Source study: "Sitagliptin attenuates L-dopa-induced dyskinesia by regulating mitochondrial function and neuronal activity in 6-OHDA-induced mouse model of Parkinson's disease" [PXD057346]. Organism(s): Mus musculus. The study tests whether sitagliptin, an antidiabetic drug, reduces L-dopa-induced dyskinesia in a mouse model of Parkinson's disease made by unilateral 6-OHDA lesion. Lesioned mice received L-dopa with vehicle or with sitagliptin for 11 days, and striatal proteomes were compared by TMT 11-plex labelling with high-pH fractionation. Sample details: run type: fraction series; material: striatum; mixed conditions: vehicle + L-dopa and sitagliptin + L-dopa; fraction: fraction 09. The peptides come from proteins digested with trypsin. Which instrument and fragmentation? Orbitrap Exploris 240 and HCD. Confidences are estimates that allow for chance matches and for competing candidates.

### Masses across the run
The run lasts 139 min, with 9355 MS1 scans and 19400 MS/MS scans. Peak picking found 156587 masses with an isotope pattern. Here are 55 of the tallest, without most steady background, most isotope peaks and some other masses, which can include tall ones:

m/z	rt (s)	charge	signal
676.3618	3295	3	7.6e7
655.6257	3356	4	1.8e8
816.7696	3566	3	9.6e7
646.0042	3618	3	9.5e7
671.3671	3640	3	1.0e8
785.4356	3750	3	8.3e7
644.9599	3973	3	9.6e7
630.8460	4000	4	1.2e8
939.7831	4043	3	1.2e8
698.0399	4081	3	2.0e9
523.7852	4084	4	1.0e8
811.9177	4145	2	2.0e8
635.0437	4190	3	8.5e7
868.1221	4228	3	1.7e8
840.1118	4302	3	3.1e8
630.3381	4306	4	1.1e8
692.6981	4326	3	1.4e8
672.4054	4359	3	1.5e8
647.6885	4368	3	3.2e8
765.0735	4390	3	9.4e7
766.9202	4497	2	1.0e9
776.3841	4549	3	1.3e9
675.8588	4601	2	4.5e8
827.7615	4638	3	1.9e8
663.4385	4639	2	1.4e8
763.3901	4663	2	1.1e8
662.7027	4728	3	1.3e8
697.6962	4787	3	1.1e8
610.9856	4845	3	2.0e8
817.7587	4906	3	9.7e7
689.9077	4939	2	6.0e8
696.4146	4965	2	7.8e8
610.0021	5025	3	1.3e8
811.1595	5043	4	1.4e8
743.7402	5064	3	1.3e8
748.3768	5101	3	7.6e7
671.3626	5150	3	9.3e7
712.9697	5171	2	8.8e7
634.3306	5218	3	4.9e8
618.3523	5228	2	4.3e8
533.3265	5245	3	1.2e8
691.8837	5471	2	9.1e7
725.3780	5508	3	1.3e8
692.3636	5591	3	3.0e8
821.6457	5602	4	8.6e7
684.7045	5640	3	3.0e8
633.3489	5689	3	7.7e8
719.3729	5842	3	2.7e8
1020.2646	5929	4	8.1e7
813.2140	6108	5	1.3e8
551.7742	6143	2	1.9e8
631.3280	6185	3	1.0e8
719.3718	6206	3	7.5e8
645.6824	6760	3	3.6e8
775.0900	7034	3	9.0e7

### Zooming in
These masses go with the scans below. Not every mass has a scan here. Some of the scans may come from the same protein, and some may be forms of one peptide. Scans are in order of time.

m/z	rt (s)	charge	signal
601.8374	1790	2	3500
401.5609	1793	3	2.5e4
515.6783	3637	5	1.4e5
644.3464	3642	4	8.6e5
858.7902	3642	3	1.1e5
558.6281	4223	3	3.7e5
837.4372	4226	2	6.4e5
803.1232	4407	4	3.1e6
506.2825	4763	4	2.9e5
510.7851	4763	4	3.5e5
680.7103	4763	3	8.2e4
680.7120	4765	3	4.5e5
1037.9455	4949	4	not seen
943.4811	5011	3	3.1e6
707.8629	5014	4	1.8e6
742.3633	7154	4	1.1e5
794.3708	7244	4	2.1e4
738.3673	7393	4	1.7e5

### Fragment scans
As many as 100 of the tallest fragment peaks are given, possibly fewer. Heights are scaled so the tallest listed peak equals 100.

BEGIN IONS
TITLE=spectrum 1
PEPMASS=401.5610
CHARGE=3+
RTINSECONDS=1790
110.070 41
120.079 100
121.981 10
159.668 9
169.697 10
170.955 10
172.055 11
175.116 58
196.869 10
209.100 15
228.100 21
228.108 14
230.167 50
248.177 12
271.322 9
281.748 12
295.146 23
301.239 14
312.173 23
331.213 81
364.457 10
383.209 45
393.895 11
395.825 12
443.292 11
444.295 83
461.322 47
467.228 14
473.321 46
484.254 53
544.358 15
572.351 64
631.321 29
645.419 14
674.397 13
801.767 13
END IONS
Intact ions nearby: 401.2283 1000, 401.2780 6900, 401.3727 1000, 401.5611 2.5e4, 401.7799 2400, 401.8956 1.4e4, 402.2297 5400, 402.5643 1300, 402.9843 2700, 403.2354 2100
Matches:
1. (+229.16)-TLQFTAHR	confident, 99%
Peak annotations: immonium H at 110.070 | immonium F at 120.079 | y1 at 175.116 | AH internal at 209.100 | tag ion at 230.167 | y2-NH3 at 295.146 | y2 at 312.173 | b1 at 331.213 | y3 at 383.209 | b2 at 444.295 | y4-NH3 at 467.228 | y4 at 484.254 | a3 at 544.358 | b3 at 572.351 | y5 at 631.321

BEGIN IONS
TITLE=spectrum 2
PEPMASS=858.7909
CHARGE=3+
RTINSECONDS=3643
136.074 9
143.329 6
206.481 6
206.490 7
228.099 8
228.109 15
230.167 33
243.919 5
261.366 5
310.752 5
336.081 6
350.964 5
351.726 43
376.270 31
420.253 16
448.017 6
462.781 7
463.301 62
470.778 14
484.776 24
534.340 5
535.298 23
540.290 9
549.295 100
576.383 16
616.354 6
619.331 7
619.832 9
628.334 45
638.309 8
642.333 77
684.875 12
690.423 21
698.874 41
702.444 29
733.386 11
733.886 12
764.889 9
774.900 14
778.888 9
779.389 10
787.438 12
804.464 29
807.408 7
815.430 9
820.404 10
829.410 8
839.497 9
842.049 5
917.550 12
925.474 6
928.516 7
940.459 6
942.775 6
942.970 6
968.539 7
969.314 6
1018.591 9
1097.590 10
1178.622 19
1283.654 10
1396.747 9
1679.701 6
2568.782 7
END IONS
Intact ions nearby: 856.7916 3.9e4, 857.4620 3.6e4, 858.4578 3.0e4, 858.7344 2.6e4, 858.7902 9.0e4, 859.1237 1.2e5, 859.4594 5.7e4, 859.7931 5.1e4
Matches:
1. (+229.16)-K(+229.16)DHEEWIC(+57.02)TINNISK(+229.16)	confident, 99%
Peak annotations: tag ion at 230.167 | b2++ at 351.726 | y1 at 376.270 | b3++ at 420.253 | y2 at 463.301 | b4++ at 484.776 | b5-H2O++ at 540.290 | b5++ at 549.295 | y3 at 576.383 | b6++ at 642.333 | y4 at 690.423 | b7++ at 698.874 | b2 at 702.444 | b8++ at 778.888 | b8++ M+1 at 779.389 | y5-NH3 at 787.438 | y5 at 804.464 | b9-H2O++ at 820.404 | b9++ at 829.410 | b3 at 839.497 | y6 at 917.550 | b11++ at 942.970 | b4 at 968.539 | y7 at 1018.591 | b5 at 1097.590 | y8 at 1178.622 | b6 at 1283.654 | b7 at 1396.747

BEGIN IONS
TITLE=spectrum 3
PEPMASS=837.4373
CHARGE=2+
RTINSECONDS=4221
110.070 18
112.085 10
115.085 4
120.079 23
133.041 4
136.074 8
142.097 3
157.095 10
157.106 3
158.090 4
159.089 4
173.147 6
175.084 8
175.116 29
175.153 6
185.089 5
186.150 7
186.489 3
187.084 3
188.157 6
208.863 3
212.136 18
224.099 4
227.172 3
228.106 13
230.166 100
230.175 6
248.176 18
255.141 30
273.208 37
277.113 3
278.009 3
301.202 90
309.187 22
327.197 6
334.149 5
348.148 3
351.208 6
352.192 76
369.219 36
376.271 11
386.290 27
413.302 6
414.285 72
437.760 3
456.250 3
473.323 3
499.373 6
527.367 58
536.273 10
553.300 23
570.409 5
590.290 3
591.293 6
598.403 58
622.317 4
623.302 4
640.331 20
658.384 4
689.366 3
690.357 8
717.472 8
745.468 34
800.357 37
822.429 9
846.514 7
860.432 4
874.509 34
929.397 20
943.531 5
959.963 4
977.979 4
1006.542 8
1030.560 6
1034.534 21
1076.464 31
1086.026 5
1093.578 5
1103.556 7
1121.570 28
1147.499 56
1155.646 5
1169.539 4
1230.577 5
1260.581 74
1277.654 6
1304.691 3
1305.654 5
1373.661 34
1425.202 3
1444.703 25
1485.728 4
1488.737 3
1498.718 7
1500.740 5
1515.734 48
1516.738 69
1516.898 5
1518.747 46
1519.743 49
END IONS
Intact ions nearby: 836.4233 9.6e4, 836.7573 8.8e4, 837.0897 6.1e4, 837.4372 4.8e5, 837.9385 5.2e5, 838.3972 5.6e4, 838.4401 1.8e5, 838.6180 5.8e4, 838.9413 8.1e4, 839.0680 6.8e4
Matches:
1. (+229.16)-AILAFEC(+57.02)SPSPPR	confident, 99%
Peak annotations: immonium R-NH3 at 112.085 | immonium F at 120.079 | immonium C(cam) at 133.041 | SP-CO internal at 157.095 | y1-H2O at 157.106 | y1-NH3 at 158.090 | y1 at 175.116 | SP internal at 185.089 | IL internal at 227.172 | tag ion at 230.166 | y2-NH3 at 255.141 | a1 at 273.208 | FE internal at 277.113 | b1 at 301.202 | AFE internal at 348.148 | y3-H2O at 351.208 | y3-NH3 at 352.192 | y3 at 369.219 | a2 at 386.290 | b2 at 414.285 | y4 at 456.250 | a3 at 499.373 | b3 at 527.367 | y5-NH3 at 536.273 | y5 at 553.300 | a4 at 570.409 | b4 at 598.403 | y6-H2O at 622.317 | y6-NH3 at 623.302 | y6 at 640.331 | a5 at 717.472 | b5 at 745.468 | y7 at 800.357 | a6 at 846.514 | b6 at 874.509 | y8 at 929.397 | a7 at 1006.542 | b7 at 1034.534 | y9 at 1076.464 | a8 at 1093.578 | b8-H2O at 1103.556 | b8 at 1121.570 | y10 at 1147.499 | y11 at 1260.581 | a10 at 1277.654 | b10 at 1305.654 | y12 at 1373.661

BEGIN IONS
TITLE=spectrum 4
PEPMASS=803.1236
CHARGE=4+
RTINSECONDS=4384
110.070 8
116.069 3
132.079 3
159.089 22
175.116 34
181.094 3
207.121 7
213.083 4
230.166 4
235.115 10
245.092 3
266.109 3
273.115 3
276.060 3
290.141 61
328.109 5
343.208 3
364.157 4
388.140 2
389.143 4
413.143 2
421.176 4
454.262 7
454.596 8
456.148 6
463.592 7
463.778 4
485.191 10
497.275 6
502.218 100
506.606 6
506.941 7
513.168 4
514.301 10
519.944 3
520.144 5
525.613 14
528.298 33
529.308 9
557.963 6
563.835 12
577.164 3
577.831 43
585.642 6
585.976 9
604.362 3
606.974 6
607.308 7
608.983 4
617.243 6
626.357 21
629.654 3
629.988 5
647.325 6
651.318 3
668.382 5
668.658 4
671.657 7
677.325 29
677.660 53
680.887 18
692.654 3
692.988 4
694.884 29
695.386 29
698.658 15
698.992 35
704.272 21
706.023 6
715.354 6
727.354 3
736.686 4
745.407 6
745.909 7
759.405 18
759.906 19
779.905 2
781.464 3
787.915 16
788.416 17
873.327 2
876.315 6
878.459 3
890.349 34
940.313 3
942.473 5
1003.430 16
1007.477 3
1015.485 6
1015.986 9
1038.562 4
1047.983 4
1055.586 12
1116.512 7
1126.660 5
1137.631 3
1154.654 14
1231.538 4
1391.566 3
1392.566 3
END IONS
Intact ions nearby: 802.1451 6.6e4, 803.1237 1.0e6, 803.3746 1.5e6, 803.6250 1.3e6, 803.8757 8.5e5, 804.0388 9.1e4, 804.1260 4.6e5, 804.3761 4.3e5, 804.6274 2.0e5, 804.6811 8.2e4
Matches:
1. (+229.16)-ALDRLQEVPHEGPM(+15.99)C(+57.02)DLLWSDPDDR	confident, 99%
Peak annotations: immonium H at 110.070 | immonium W at 159.089 | y1 at 175.116 | PH-CO internal at 207.121 | DP internal at 213.083 | tag ion at 230.166 | PH internal at 235.115 | PM(+15.99) internal at 245.092 | y2-NH3 at 273.115 | C(+57.02)D internal at 276.060 | y2 at 290.141 | DPD internal at 328.109 | b4++ at 343.208 | PHE internal at 364.157 | y3-NH3 at 388.140 | C(+57.02)DL internal at 389.143 | PHEG internal at 421.176 | b10+++ at 463.592 | b6++ at 463.778 | y4-NH3 at 485.191 | y4 at 502.218 | b11+++ at 506.606 | b11+++ M+1 at 506.941 | PM(+15.99)C(+57.02)D internal at 520.144 | b12+++ at 525.613 | b7++ at 528.298 | b3 at 529.308 | b13+++ at 557.963 | b8++ at 577.831 | b14+++ at 606.974 | b14+++ M+1 at 607.308 | y5 at 617.243 | b9++ at 626.357 | b4-NH3 at 668.382 | b10++ at 694.884 | b10++ M+1 at 695.386 | b16+++ at 698.658 | b16+++ M+1 at 698.992 | y6 at 704.272 | b11++ at 759.405 | b11++ M+1 at 759.906 | b5-NH3 at 781.464 | b12++ at 787.915 | b12++ M+1 at 788.416 | y7-NH3 at 873.327 | y7 at 890.349 | y8 at 1003.430 | b7-NH3 at 1038.562 | b7 at 1055.586 | y9 at 1116.512 | a8 at 1126.660 | b8-NH3 at 1137.631 | b8 at 1154.654 | y10 at 1231.538 | y11 at 1391.566 | y11 M+1 at 1392.566

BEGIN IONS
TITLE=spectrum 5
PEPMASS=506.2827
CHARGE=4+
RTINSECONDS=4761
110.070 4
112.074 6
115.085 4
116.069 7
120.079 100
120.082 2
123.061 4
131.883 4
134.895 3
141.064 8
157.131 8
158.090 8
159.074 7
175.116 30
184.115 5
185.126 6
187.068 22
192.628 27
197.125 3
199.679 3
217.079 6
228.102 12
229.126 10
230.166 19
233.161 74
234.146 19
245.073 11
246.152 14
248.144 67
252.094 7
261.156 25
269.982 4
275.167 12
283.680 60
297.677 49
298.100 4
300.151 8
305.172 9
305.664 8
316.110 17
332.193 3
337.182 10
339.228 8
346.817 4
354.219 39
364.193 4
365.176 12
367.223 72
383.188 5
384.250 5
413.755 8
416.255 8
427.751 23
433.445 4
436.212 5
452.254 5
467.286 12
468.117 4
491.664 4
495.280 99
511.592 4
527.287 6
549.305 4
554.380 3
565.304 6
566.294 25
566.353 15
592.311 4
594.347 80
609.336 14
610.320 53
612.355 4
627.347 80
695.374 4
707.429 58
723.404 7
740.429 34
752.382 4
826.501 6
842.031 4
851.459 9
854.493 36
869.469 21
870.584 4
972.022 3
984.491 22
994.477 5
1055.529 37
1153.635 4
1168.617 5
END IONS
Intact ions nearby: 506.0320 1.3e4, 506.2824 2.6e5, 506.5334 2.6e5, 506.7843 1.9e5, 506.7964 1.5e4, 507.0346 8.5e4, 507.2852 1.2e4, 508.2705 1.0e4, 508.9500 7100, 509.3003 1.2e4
Matches:
1. (+229.16)-HQVLFIADEIQT(-18.01)GLAR	fairly confident, 90%
Peak annotations: immonium H at 110.070 | immonium F at 120.079 | T(-18.01)G internal at 141.064 | IA-CO internal at 157.131 | y1-NH3 at 158.090 | AD-CO internal at 159.074 | y1 at 175.116 | b1++ at 184.115 | IA internal at 185.126 | AD internal at 187.068 | DE-CO internal at 217.079 | y2-NH3 at 229.126 | tag ion at 230.166 | LF-CO internal at 233.161 | DE internal at 245.073 | y2 at 246.152 | b2++ at 248.144 | LF internal at 261.156 | b3++ at 297.677 | ADE-H2O internal at 298.100 | IAD internal at 300.151 | y6-H2O++ at 305.172 | y6-NH3++ at 305.664 | ADE internal at 316.110 | FIA internal at 332.193 | a1 at 339.228 | b4++ at 354.219 | b1 at 367.223 | y4 at 416.255 | b5++ at 427.751 | a2 at 467.286 | b2 at 495.280 | a3 at 566.353 | b3 at 594.347 | y6-H2O at 609.336 | y6-NH3 at 610.320 | y6 at 627.347 | b4 at 707.429 | y7-NH3 at 723.404 | y7 at 740.429 | a5 at 826.501 | y8-H2O at 851.459 | b5 at 854.493 | y8 at 869.469 | y9 at 984.491 | y10 at 1055.529 | b8 at 1153.635 | y11 at 1168.617

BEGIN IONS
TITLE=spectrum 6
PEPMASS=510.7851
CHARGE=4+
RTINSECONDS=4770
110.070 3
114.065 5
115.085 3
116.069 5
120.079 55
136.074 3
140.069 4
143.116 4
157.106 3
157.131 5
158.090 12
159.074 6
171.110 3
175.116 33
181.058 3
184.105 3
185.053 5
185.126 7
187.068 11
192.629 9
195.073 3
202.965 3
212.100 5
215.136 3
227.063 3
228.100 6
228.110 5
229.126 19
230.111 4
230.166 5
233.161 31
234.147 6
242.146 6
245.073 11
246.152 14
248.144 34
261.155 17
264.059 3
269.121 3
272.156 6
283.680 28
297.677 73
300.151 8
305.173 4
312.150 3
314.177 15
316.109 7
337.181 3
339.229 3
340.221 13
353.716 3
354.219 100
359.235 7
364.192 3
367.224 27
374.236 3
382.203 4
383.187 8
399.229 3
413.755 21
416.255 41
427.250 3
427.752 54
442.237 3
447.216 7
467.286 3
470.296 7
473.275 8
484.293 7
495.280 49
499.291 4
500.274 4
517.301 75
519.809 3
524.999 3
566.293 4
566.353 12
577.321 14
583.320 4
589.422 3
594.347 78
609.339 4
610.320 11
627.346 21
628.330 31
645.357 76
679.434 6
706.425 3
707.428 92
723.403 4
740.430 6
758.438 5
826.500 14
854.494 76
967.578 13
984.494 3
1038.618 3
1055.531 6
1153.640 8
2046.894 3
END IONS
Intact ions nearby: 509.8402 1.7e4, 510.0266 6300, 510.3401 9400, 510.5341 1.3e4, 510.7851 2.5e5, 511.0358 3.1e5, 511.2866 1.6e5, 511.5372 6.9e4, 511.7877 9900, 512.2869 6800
Compared with scan 5, the neutral mass is about 18.01 Da heavier. Recurring here: scan 5's b4, b4++, b5, b5++, b8, y1, y2 and y4. Shifted by that mass: scan 5's y6 to 645.357, y7 to 758.438.
Matches:
1. (+229.16)-HQVLFIADEIQTGLAR	confident, 99%
Peak annotations: immonium H at 110.070 | immonium F at 120.079 | GL-CO internal at 143.116 | y1-H2O at 157.106 | IA-CO internal at 157.131 | y1-NH3 at 158.090 | TG internal at 159.074 | GL internal at 171.110 | y1 at 175.116 | IA internal at 185.126 | AD internal at 187.068 | QT-H2O internal at 212.100 | DE-H2O internal at 227.063 | y2-NH3 at 229.126 | QT internal at 230.111 | tag ion at 230.166 | LF-CO internal at 233.161 | IQ internal at 242.146 | DE internal at 245.073 | y2 at 246.152 | b2++ at 248.144 | LF internal at 261.155 | TGL internal at 272.156 | b3++ at 297.677 | IAD internal at 300.151 | y6-H2O++ at 314.177 | ADE internal at 316.109 | a1 at 339.229 | b4++ at 354.219 | y3 at 359.235 | b1 at 367.224 | LFI internal at 374.236 | y4-NH3 at 399.229 | y4 at 416.255 | b5++ at 427.752 | FIAD internal at 447.216 | a2 at 467.286 | b6++ at 484.293 | b2 at 495.280 | y5-H2O at 499.291 | y5-NH3 at 500.274 | y5 at 517.301 | b7++ at 519.809 | a3 at 566.353 | b8++ at 577.321 | b3 at 594.347 | y6-H2O at 627.346 | y6-NH3 at 628.330 | y6 at 645.357 | a4 at 679.434 | b4 at 707.428 | y7-H2O at 740.430 | y7 at 758.438 | a5 at 826.500 | b5 at 854.494 | b6 at 967.578 | y9-H2O at 984.494 | b7 at 1038.618 | y10-H2O at 1055.531 | b8 at 1153.640

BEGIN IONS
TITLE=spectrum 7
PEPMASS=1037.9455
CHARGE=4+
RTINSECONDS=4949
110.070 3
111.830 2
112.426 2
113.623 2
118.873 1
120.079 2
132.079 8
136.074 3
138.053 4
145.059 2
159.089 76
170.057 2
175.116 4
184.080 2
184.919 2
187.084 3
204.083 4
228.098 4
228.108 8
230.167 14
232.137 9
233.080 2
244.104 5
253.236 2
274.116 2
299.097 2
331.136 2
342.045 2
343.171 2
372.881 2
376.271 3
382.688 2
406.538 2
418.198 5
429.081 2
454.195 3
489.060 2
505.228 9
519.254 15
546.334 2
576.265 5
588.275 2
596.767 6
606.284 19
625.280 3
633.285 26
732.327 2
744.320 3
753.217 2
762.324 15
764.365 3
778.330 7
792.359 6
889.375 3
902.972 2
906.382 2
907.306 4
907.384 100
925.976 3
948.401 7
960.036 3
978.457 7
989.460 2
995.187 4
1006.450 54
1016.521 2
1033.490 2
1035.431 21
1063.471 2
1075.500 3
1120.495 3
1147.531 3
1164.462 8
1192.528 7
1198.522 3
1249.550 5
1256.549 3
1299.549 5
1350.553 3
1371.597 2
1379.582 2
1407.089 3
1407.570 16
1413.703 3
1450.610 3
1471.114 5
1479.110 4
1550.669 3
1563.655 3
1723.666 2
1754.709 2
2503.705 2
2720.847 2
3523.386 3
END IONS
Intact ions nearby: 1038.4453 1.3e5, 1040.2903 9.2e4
Matches:
1. (+229.16)-SSDSWDVWGSGSASN(+0.98)NK(+229.16)NSNSDGWESWEGASGEGR	leaning, 80%
2. (+229.16)-SSDSWDVWGSGSASNN(+0.98)K(+229.16)NSNSDGWESWEGASGEGR	doubtful, 5%
3. (+229.16)-SSDSWDVWGSGSASNNK(+229.16)N(+0.98)SNSDGWESWEGASGEGR	doubtful, 5%
Same sequence; the site is what is uncertain.
Peak annotations for the leading candidate: GS internal at 145.059 | immonium W at 159.089 | y1 at 175.116 | tag ion at 230.167 | y2 at 232.137 | WG internal at 244.104 | SW internal at 274.116 | WGS internal at 331.136 | y3-H2O at 343.171 | y4 at 418.198 | y5 at 505.228 | b3 at 519.254 | y6 at 576.265 | b4-H2O at 588.275 | b4 at 606.284 | y7 at 633.285 | y8-H2O at 744.320 | y8 at 762.324 | a5 at 764.365 | b5 at 792.359 | b6-H2O at 889.375 | b6 at 907.384 | y9 at 948.401 | a7 at 978.457 | b7 at 1006.450 | y10 at 1035.431 | y11 at 1164.462 | b8 at 1192.528 | y20++ at 1198.522 | b9 at 1249.550 | y22++ at 1299.549 | y12 at 1350.553 | b22++ at 1371.597 | y25++ at 1407.089 | y13 at 1407.570 | y26++ at 1450.610 | y27++ at 1479.110 | y28-NH3++ at 1563.655 | y16 at 1723.666

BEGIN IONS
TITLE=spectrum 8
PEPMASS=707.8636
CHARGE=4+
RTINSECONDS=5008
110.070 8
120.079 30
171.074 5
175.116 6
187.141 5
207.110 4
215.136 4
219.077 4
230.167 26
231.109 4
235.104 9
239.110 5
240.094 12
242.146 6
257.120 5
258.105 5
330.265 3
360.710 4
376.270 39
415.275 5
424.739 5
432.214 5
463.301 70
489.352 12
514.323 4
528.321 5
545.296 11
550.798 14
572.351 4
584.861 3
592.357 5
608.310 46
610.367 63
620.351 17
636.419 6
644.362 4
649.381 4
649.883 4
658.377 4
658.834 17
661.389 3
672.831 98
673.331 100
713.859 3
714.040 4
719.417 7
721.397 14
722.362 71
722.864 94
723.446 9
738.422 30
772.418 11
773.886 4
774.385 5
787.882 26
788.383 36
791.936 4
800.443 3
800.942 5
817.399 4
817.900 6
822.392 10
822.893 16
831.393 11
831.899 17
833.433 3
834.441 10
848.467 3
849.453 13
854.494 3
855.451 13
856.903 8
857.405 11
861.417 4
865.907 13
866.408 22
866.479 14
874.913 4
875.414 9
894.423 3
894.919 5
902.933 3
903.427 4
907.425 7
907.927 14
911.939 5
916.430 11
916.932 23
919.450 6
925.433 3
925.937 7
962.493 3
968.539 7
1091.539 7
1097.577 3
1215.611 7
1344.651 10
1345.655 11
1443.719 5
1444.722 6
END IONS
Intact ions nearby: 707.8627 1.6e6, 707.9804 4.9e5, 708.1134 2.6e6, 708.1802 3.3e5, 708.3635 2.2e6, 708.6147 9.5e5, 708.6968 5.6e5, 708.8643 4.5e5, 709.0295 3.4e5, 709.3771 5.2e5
Matches:
1. (+229.16)-QRFPLGGDDEVMSSTLQQFSK(+229.16)	confident, 99%
Peak annotations: immonium F at 120.079 | TL-CO internal at 187.141 | FS-CO internal at 207.110 | TL internal at 215.136 | MS internal at 219.077 | tag ion at 230.167 | FS internal at 235.104 | LQ internal at 242.146 | QQ internal at 257.120 | y4-H2O++ at 360.710 | y1 at 376.270 | y5-H2O++ at 424.739 | y2 at 463.301 | b2 at 514.323 | b8++ at 550.798 | y3-H2O at 592.357 | b9++ at 608.310 | y3 at 610.367 | b3-NH3 at 644.362 | b3 at 661.389 | b10++ at 672.831 | b10++ M+1 at 673.331 | y4-NH3 at 721.397 | b11++ at 722.362 | b11++ M+1 at 722.864 | y4 at 738.422 | b12++ at 787.882 | b12++ M+1 at 788.383 | b13-H2O++ at 822.392 | b13-H2O++ M+1 at 822.893 | b13++ at 831.393 | b13++ M+1 at 831.899 | y5-H2O at 848.467 | y5-NH3 at 849.453 | b5-NH3 at 854.494 | b14-H2O++ at 865.907 | b14-NH3++ at 866.408 | y5 at 866.479 | b14++ at 874.913 | b14++ M+1 at 875.414 | b15-H2O++ at 916.430 | b15-H2O++ M+1 at 916.932 | b15++ at 925.433 | b7-NH3 at 968.539 | b9 at 1215.611 | b10 at 1344.651 | b10 M+1 at 1345.655 | b11 at 1443.719 | b11 M+1 at 1444.722

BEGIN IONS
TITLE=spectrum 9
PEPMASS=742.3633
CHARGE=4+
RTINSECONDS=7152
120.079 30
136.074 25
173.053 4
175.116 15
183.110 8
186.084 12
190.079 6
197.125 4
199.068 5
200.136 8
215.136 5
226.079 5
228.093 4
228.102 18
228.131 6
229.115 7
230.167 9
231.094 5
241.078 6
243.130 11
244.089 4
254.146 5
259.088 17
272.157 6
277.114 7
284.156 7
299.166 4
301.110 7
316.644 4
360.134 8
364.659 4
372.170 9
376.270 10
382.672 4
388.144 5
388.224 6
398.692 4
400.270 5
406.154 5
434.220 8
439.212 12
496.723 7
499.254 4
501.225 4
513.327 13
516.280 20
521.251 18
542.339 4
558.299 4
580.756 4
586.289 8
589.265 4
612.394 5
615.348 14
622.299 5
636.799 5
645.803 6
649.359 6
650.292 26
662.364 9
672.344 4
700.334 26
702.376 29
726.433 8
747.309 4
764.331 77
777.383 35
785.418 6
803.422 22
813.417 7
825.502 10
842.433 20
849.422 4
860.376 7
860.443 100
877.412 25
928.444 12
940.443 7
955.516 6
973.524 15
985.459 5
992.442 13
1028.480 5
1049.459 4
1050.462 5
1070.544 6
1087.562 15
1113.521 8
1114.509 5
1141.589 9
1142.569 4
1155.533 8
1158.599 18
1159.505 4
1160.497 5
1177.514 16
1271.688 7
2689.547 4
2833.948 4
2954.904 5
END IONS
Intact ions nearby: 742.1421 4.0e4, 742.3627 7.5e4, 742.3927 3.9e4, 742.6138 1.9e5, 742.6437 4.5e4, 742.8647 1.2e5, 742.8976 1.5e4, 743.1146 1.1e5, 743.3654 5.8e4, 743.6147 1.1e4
Matches:
1. (+229.16)-M(+15.99)GSENLN(+0.98)GQLEEFLANIGTSVQNVR	confident, 99%
Peak annotations: immonium F at 120.079 | N(+0.98)G internal at 173.053 | y1 at 175.116 | GQ internal at 186.084 | NL-CO internal at 200.136 | LE-CO internal at 215.136 | EN-H2O internal at 226.079 | NL internal at 228.131 | LN(+0.98) internal at 229.115 | tag ion at 230.167 | EE-CO internal at 231.094 | EE-H2O internal at 241.078 | LE internal at 243.130 | EN internal at 244.089 | IGT-H2O internal at 254.146 | EE internal at 259.088 | IGT internal at 272.157 | EF internal at 277.114 | GQL internal at 299.166 | N(+0.98)GQ internal at 301.110 | LEE internal at 372.170 | EEF-H2O internal at 388.144 | y3 at 388.224 | EEF internal at 406.154 | b2 at 434.220 | y4-NH3 at 499.254 | y4 at 516.280 | b3 at 521.251 | b4-CH4SO at 586.289 | y5 at 615.348 | a4 at 622.299 | b4 at 650.292 | b5-CH4SO at 700.334 | y6 at 702.376 | b5-NH3 at 747.309 | b5 at 764.331 | y7-H2O at 785.418 | y7 at 803.422 | b6-CH4SO at 813.417 | y8-H2O at 842.433 | a6 at 849.422 | y8 at 860.443 | b6 at 877.412 | b7-CH4SO at 928.444 | y9-H2O at 955.516 | y9 at 973.524 | b8-CH4SO at 985.459 | b7 at 992.442 | b8 at 1049.459 | b8 M+1 at 1050.462 | y10-NH3 at 1070.544 | y10 at 1087.562 | b9-CH4SO at 1113.521 | y11-NH3 at 1141.589 | y11 at 1158.599 | b9-H2O at 1159.505 | b9-NH3 at 1160.497 | b9 at 1177.514 | y12 at 1271.688

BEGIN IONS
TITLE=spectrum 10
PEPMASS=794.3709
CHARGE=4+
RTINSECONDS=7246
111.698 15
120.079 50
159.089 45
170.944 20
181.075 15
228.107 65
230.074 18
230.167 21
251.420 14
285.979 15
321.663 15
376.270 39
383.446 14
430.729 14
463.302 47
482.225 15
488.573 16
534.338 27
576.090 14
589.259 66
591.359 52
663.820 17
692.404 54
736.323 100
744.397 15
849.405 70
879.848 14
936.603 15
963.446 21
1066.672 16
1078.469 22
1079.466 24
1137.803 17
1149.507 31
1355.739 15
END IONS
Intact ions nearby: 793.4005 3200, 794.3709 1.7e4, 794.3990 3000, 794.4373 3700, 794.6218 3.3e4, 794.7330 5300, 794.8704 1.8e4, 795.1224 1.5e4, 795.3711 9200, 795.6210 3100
Matches:
1. (+229.16)-EDDFLNN(+0.98)AMSSLYSGWSSFTTGASK(+229.16)	fairly confident, 85%
Peak annotations: immonium F at 120.079 | immonium W at 159.089 | NN(+0.98) internal at 230.074 | tag ion at 230.167 | y1 at 376.270 | y2 at 463.302 | y3 at 534.338 | b3 at 589.259 | y4 at 591.359 | y5 at 692.404 | b4 at 736.323 | b5 at 849.405 | b6 at 963.446 | b7 at 1078.469 | b7 M+1 at 1079.466 | b8 at 1149.507

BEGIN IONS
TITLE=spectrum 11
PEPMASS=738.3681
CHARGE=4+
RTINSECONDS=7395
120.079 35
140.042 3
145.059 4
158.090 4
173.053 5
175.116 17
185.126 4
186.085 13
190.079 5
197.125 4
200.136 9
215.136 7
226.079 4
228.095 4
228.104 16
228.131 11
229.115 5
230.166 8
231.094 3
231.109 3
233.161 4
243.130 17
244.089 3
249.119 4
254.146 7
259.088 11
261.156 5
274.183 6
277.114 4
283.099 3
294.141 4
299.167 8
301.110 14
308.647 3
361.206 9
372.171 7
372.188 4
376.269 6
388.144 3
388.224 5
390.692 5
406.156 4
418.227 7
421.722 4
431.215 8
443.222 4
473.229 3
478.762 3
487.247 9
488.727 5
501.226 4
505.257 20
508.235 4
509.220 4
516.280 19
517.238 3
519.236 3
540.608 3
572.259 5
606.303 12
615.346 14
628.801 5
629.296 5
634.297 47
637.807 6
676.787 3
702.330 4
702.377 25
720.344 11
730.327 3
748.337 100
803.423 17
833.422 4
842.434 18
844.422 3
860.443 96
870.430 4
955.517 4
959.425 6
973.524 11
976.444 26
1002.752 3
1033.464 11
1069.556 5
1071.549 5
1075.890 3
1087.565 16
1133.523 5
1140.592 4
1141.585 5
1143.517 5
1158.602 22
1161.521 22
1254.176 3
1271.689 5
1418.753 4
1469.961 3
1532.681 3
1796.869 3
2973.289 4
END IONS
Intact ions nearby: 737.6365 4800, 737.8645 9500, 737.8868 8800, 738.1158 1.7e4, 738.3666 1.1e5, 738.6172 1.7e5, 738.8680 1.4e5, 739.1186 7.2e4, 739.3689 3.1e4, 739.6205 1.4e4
Compared with scan 9, the neutral mass is about 15.98 Da lighter. Shared peaks include that scan's y5, y6, y7, y8, y9, y10, y11 and y12. Moved by the same mass: scan 9's b4 to 634.297, b5 to 748.337, b7 to 976.444, b8 to 1033.464, b9 to 1161.521.
Matches:
1. (+229.16)-MGSENLN(+0.98)GQLEEFLANIGTSVQNVR	confident, 99%
Peak annotations: immonium F at 120.079 | GS internal at 145.059 | y1-NH3 at 158.090 | N(+0.98)G internal at 173.053 | y1 at 175.116 | LA internal at 185.126 | GQ internal at 186.085 | NL-CO internal at 200.136 | LE-CO internal at 215.136 | EN-H2O internal at 226.079 | NL internal at 228.131 | LN(+0.98) internal at 229.115 | tag ion at 230.166 | EE-CO internal at 231.094 | FL-CO internal at 233.161 | LE internal at 243.130 | EN internal at 244.089 | EF-CO internal at 249.119 | EE internal at 259.088 | FL internal at 261.156 | y2 at 274.183 | EF internal at 277.114 | GQL internal at 299.167 | N(+0.98)GQ internal at 301.110 | b1 at 361.206 | LEE internal at 372.171 | EEF-H2O internal at 388.144 | y3 at 388.224 | EEF internal at 406.156 | b2 at 418.227 | y8-H2O++ at 421.722 | b3-H2O at 487.247 | b3 at 505.257 | y4 at 516.280 | LEEF internal at 519.236 | a4 at 606.303 | y5 at 615.346 | b4 at 634.297 | y6 at 702.377 | a5 at 720.344 | b5-H2O at 730.327 | b5 at 748.337 | y7 at 803.423 | y8-H2O at 842.434 | y8 at 860.443 | y9-H2O at 955.517 | b7-NH3 at 959.425 | y9 at 973.524 | b7 at 976.444 | b8 at 1033.464 | y10-H2O at 1069.556 | y10 at 1087.565 | a9 at 1133.523 | y11-H2O at 1140.592 | y11-NH3 at 1141.585 | b9-H2O at 1143.517 | y11 at 1158.602 | b9 at 1161.521 | y12 at 1271.689 | y13 at 1418.753 | b12 at 1532.681

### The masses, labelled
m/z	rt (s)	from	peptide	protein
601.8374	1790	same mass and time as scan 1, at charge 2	(+229.16)-TLQFTAHR	Arfgap1
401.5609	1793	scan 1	(+229.16)-TLQFTAHR	Arfgap1
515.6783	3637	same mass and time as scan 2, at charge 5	(+229.16)-K(+229.16)DHEEWIC(+57.02)TINNISK(+229.16)	Appl1
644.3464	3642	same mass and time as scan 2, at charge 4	(+229.16)-K(+229.16)DHEEWIC(+57.02)TINNISK(+229.16)	Appl1
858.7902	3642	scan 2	(+229.16)-K(+229.16)DHEEWIC(+57.02)TINNISK(+229.16)	Appl1
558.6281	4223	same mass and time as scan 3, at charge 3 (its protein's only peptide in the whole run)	(+229.16)-AILAFEC(+57.02)SPSPPR	Xkr4 (rests on one peptide)
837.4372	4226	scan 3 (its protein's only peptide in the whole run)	(+229.16)-AILAFEC(+57.02)SPSPPR	Xkr4 (rests on one peptide)
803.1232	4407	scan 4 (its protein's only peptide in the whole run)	(+229.16)-ALDRLQEVPHEGPM(+15.99)C(+57.02)DLLWSDPDDR	Ppp2cb (or a close relative) (rests on one peptide)
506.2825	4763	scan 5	(+229.16)-HQVLFIADEIQT(-18.01)GLAR	Oat
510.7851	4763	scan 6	(+229.16)-HQVLFIADEIQTGLAR	Oat
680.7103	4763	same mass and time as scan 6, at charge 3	(+229.16)-HQVLFIADEIQTGLAR	Oat
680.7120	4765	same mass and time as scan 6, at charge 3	(+229.16)-HQVLFIADEIQTGLAR	Oat
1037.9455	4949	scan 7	(+229.16)-SSDSWDVWGSGSASN(+0.98)NK(+229.16)NSNSDGWESWEGASGEGR (site uncertain)	Arfgap1
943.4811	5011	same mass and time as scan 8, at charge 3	(+229.16)-QRFPLGGDDEVMSSTLQQFSK(+229.16)	Appl1
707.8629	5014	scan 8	(+229.16)-QRFPLGGDDEVMSSTLQQFSK(+229.16)	Appl1
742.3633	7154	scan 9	(+229.16)-M(+15.99)GSENLN(+0.98)GQLEEFLANIGTSVQNVR	Appl1
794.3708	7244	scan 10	(+229.16)-EDDFLNN(+0.98)AMSSLYSGWSSFTTGASK(+229.16)	Arfgap1
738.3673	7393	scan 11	(+229.16)-MGSENLN(+0.98)GQLEEFLANIGTSVQNVR	Appl1

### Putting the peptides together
- Scans 1, 7 and 10: 3 peptides of ADP-ribosylation factor GTPase-activating protein 1 (Arfgap1, Q9EPJ9). These scans cover residues 141-148, 196-220 and 359-393 of its 414 residues.
- Scans 2, 8, 9 and 11: 3 peptides of DCC-interacting protein 13-alpha (Appl1, Q8K3H0). These scans cover residues 71-91, 213-237 and 361-375 of its 707 residues.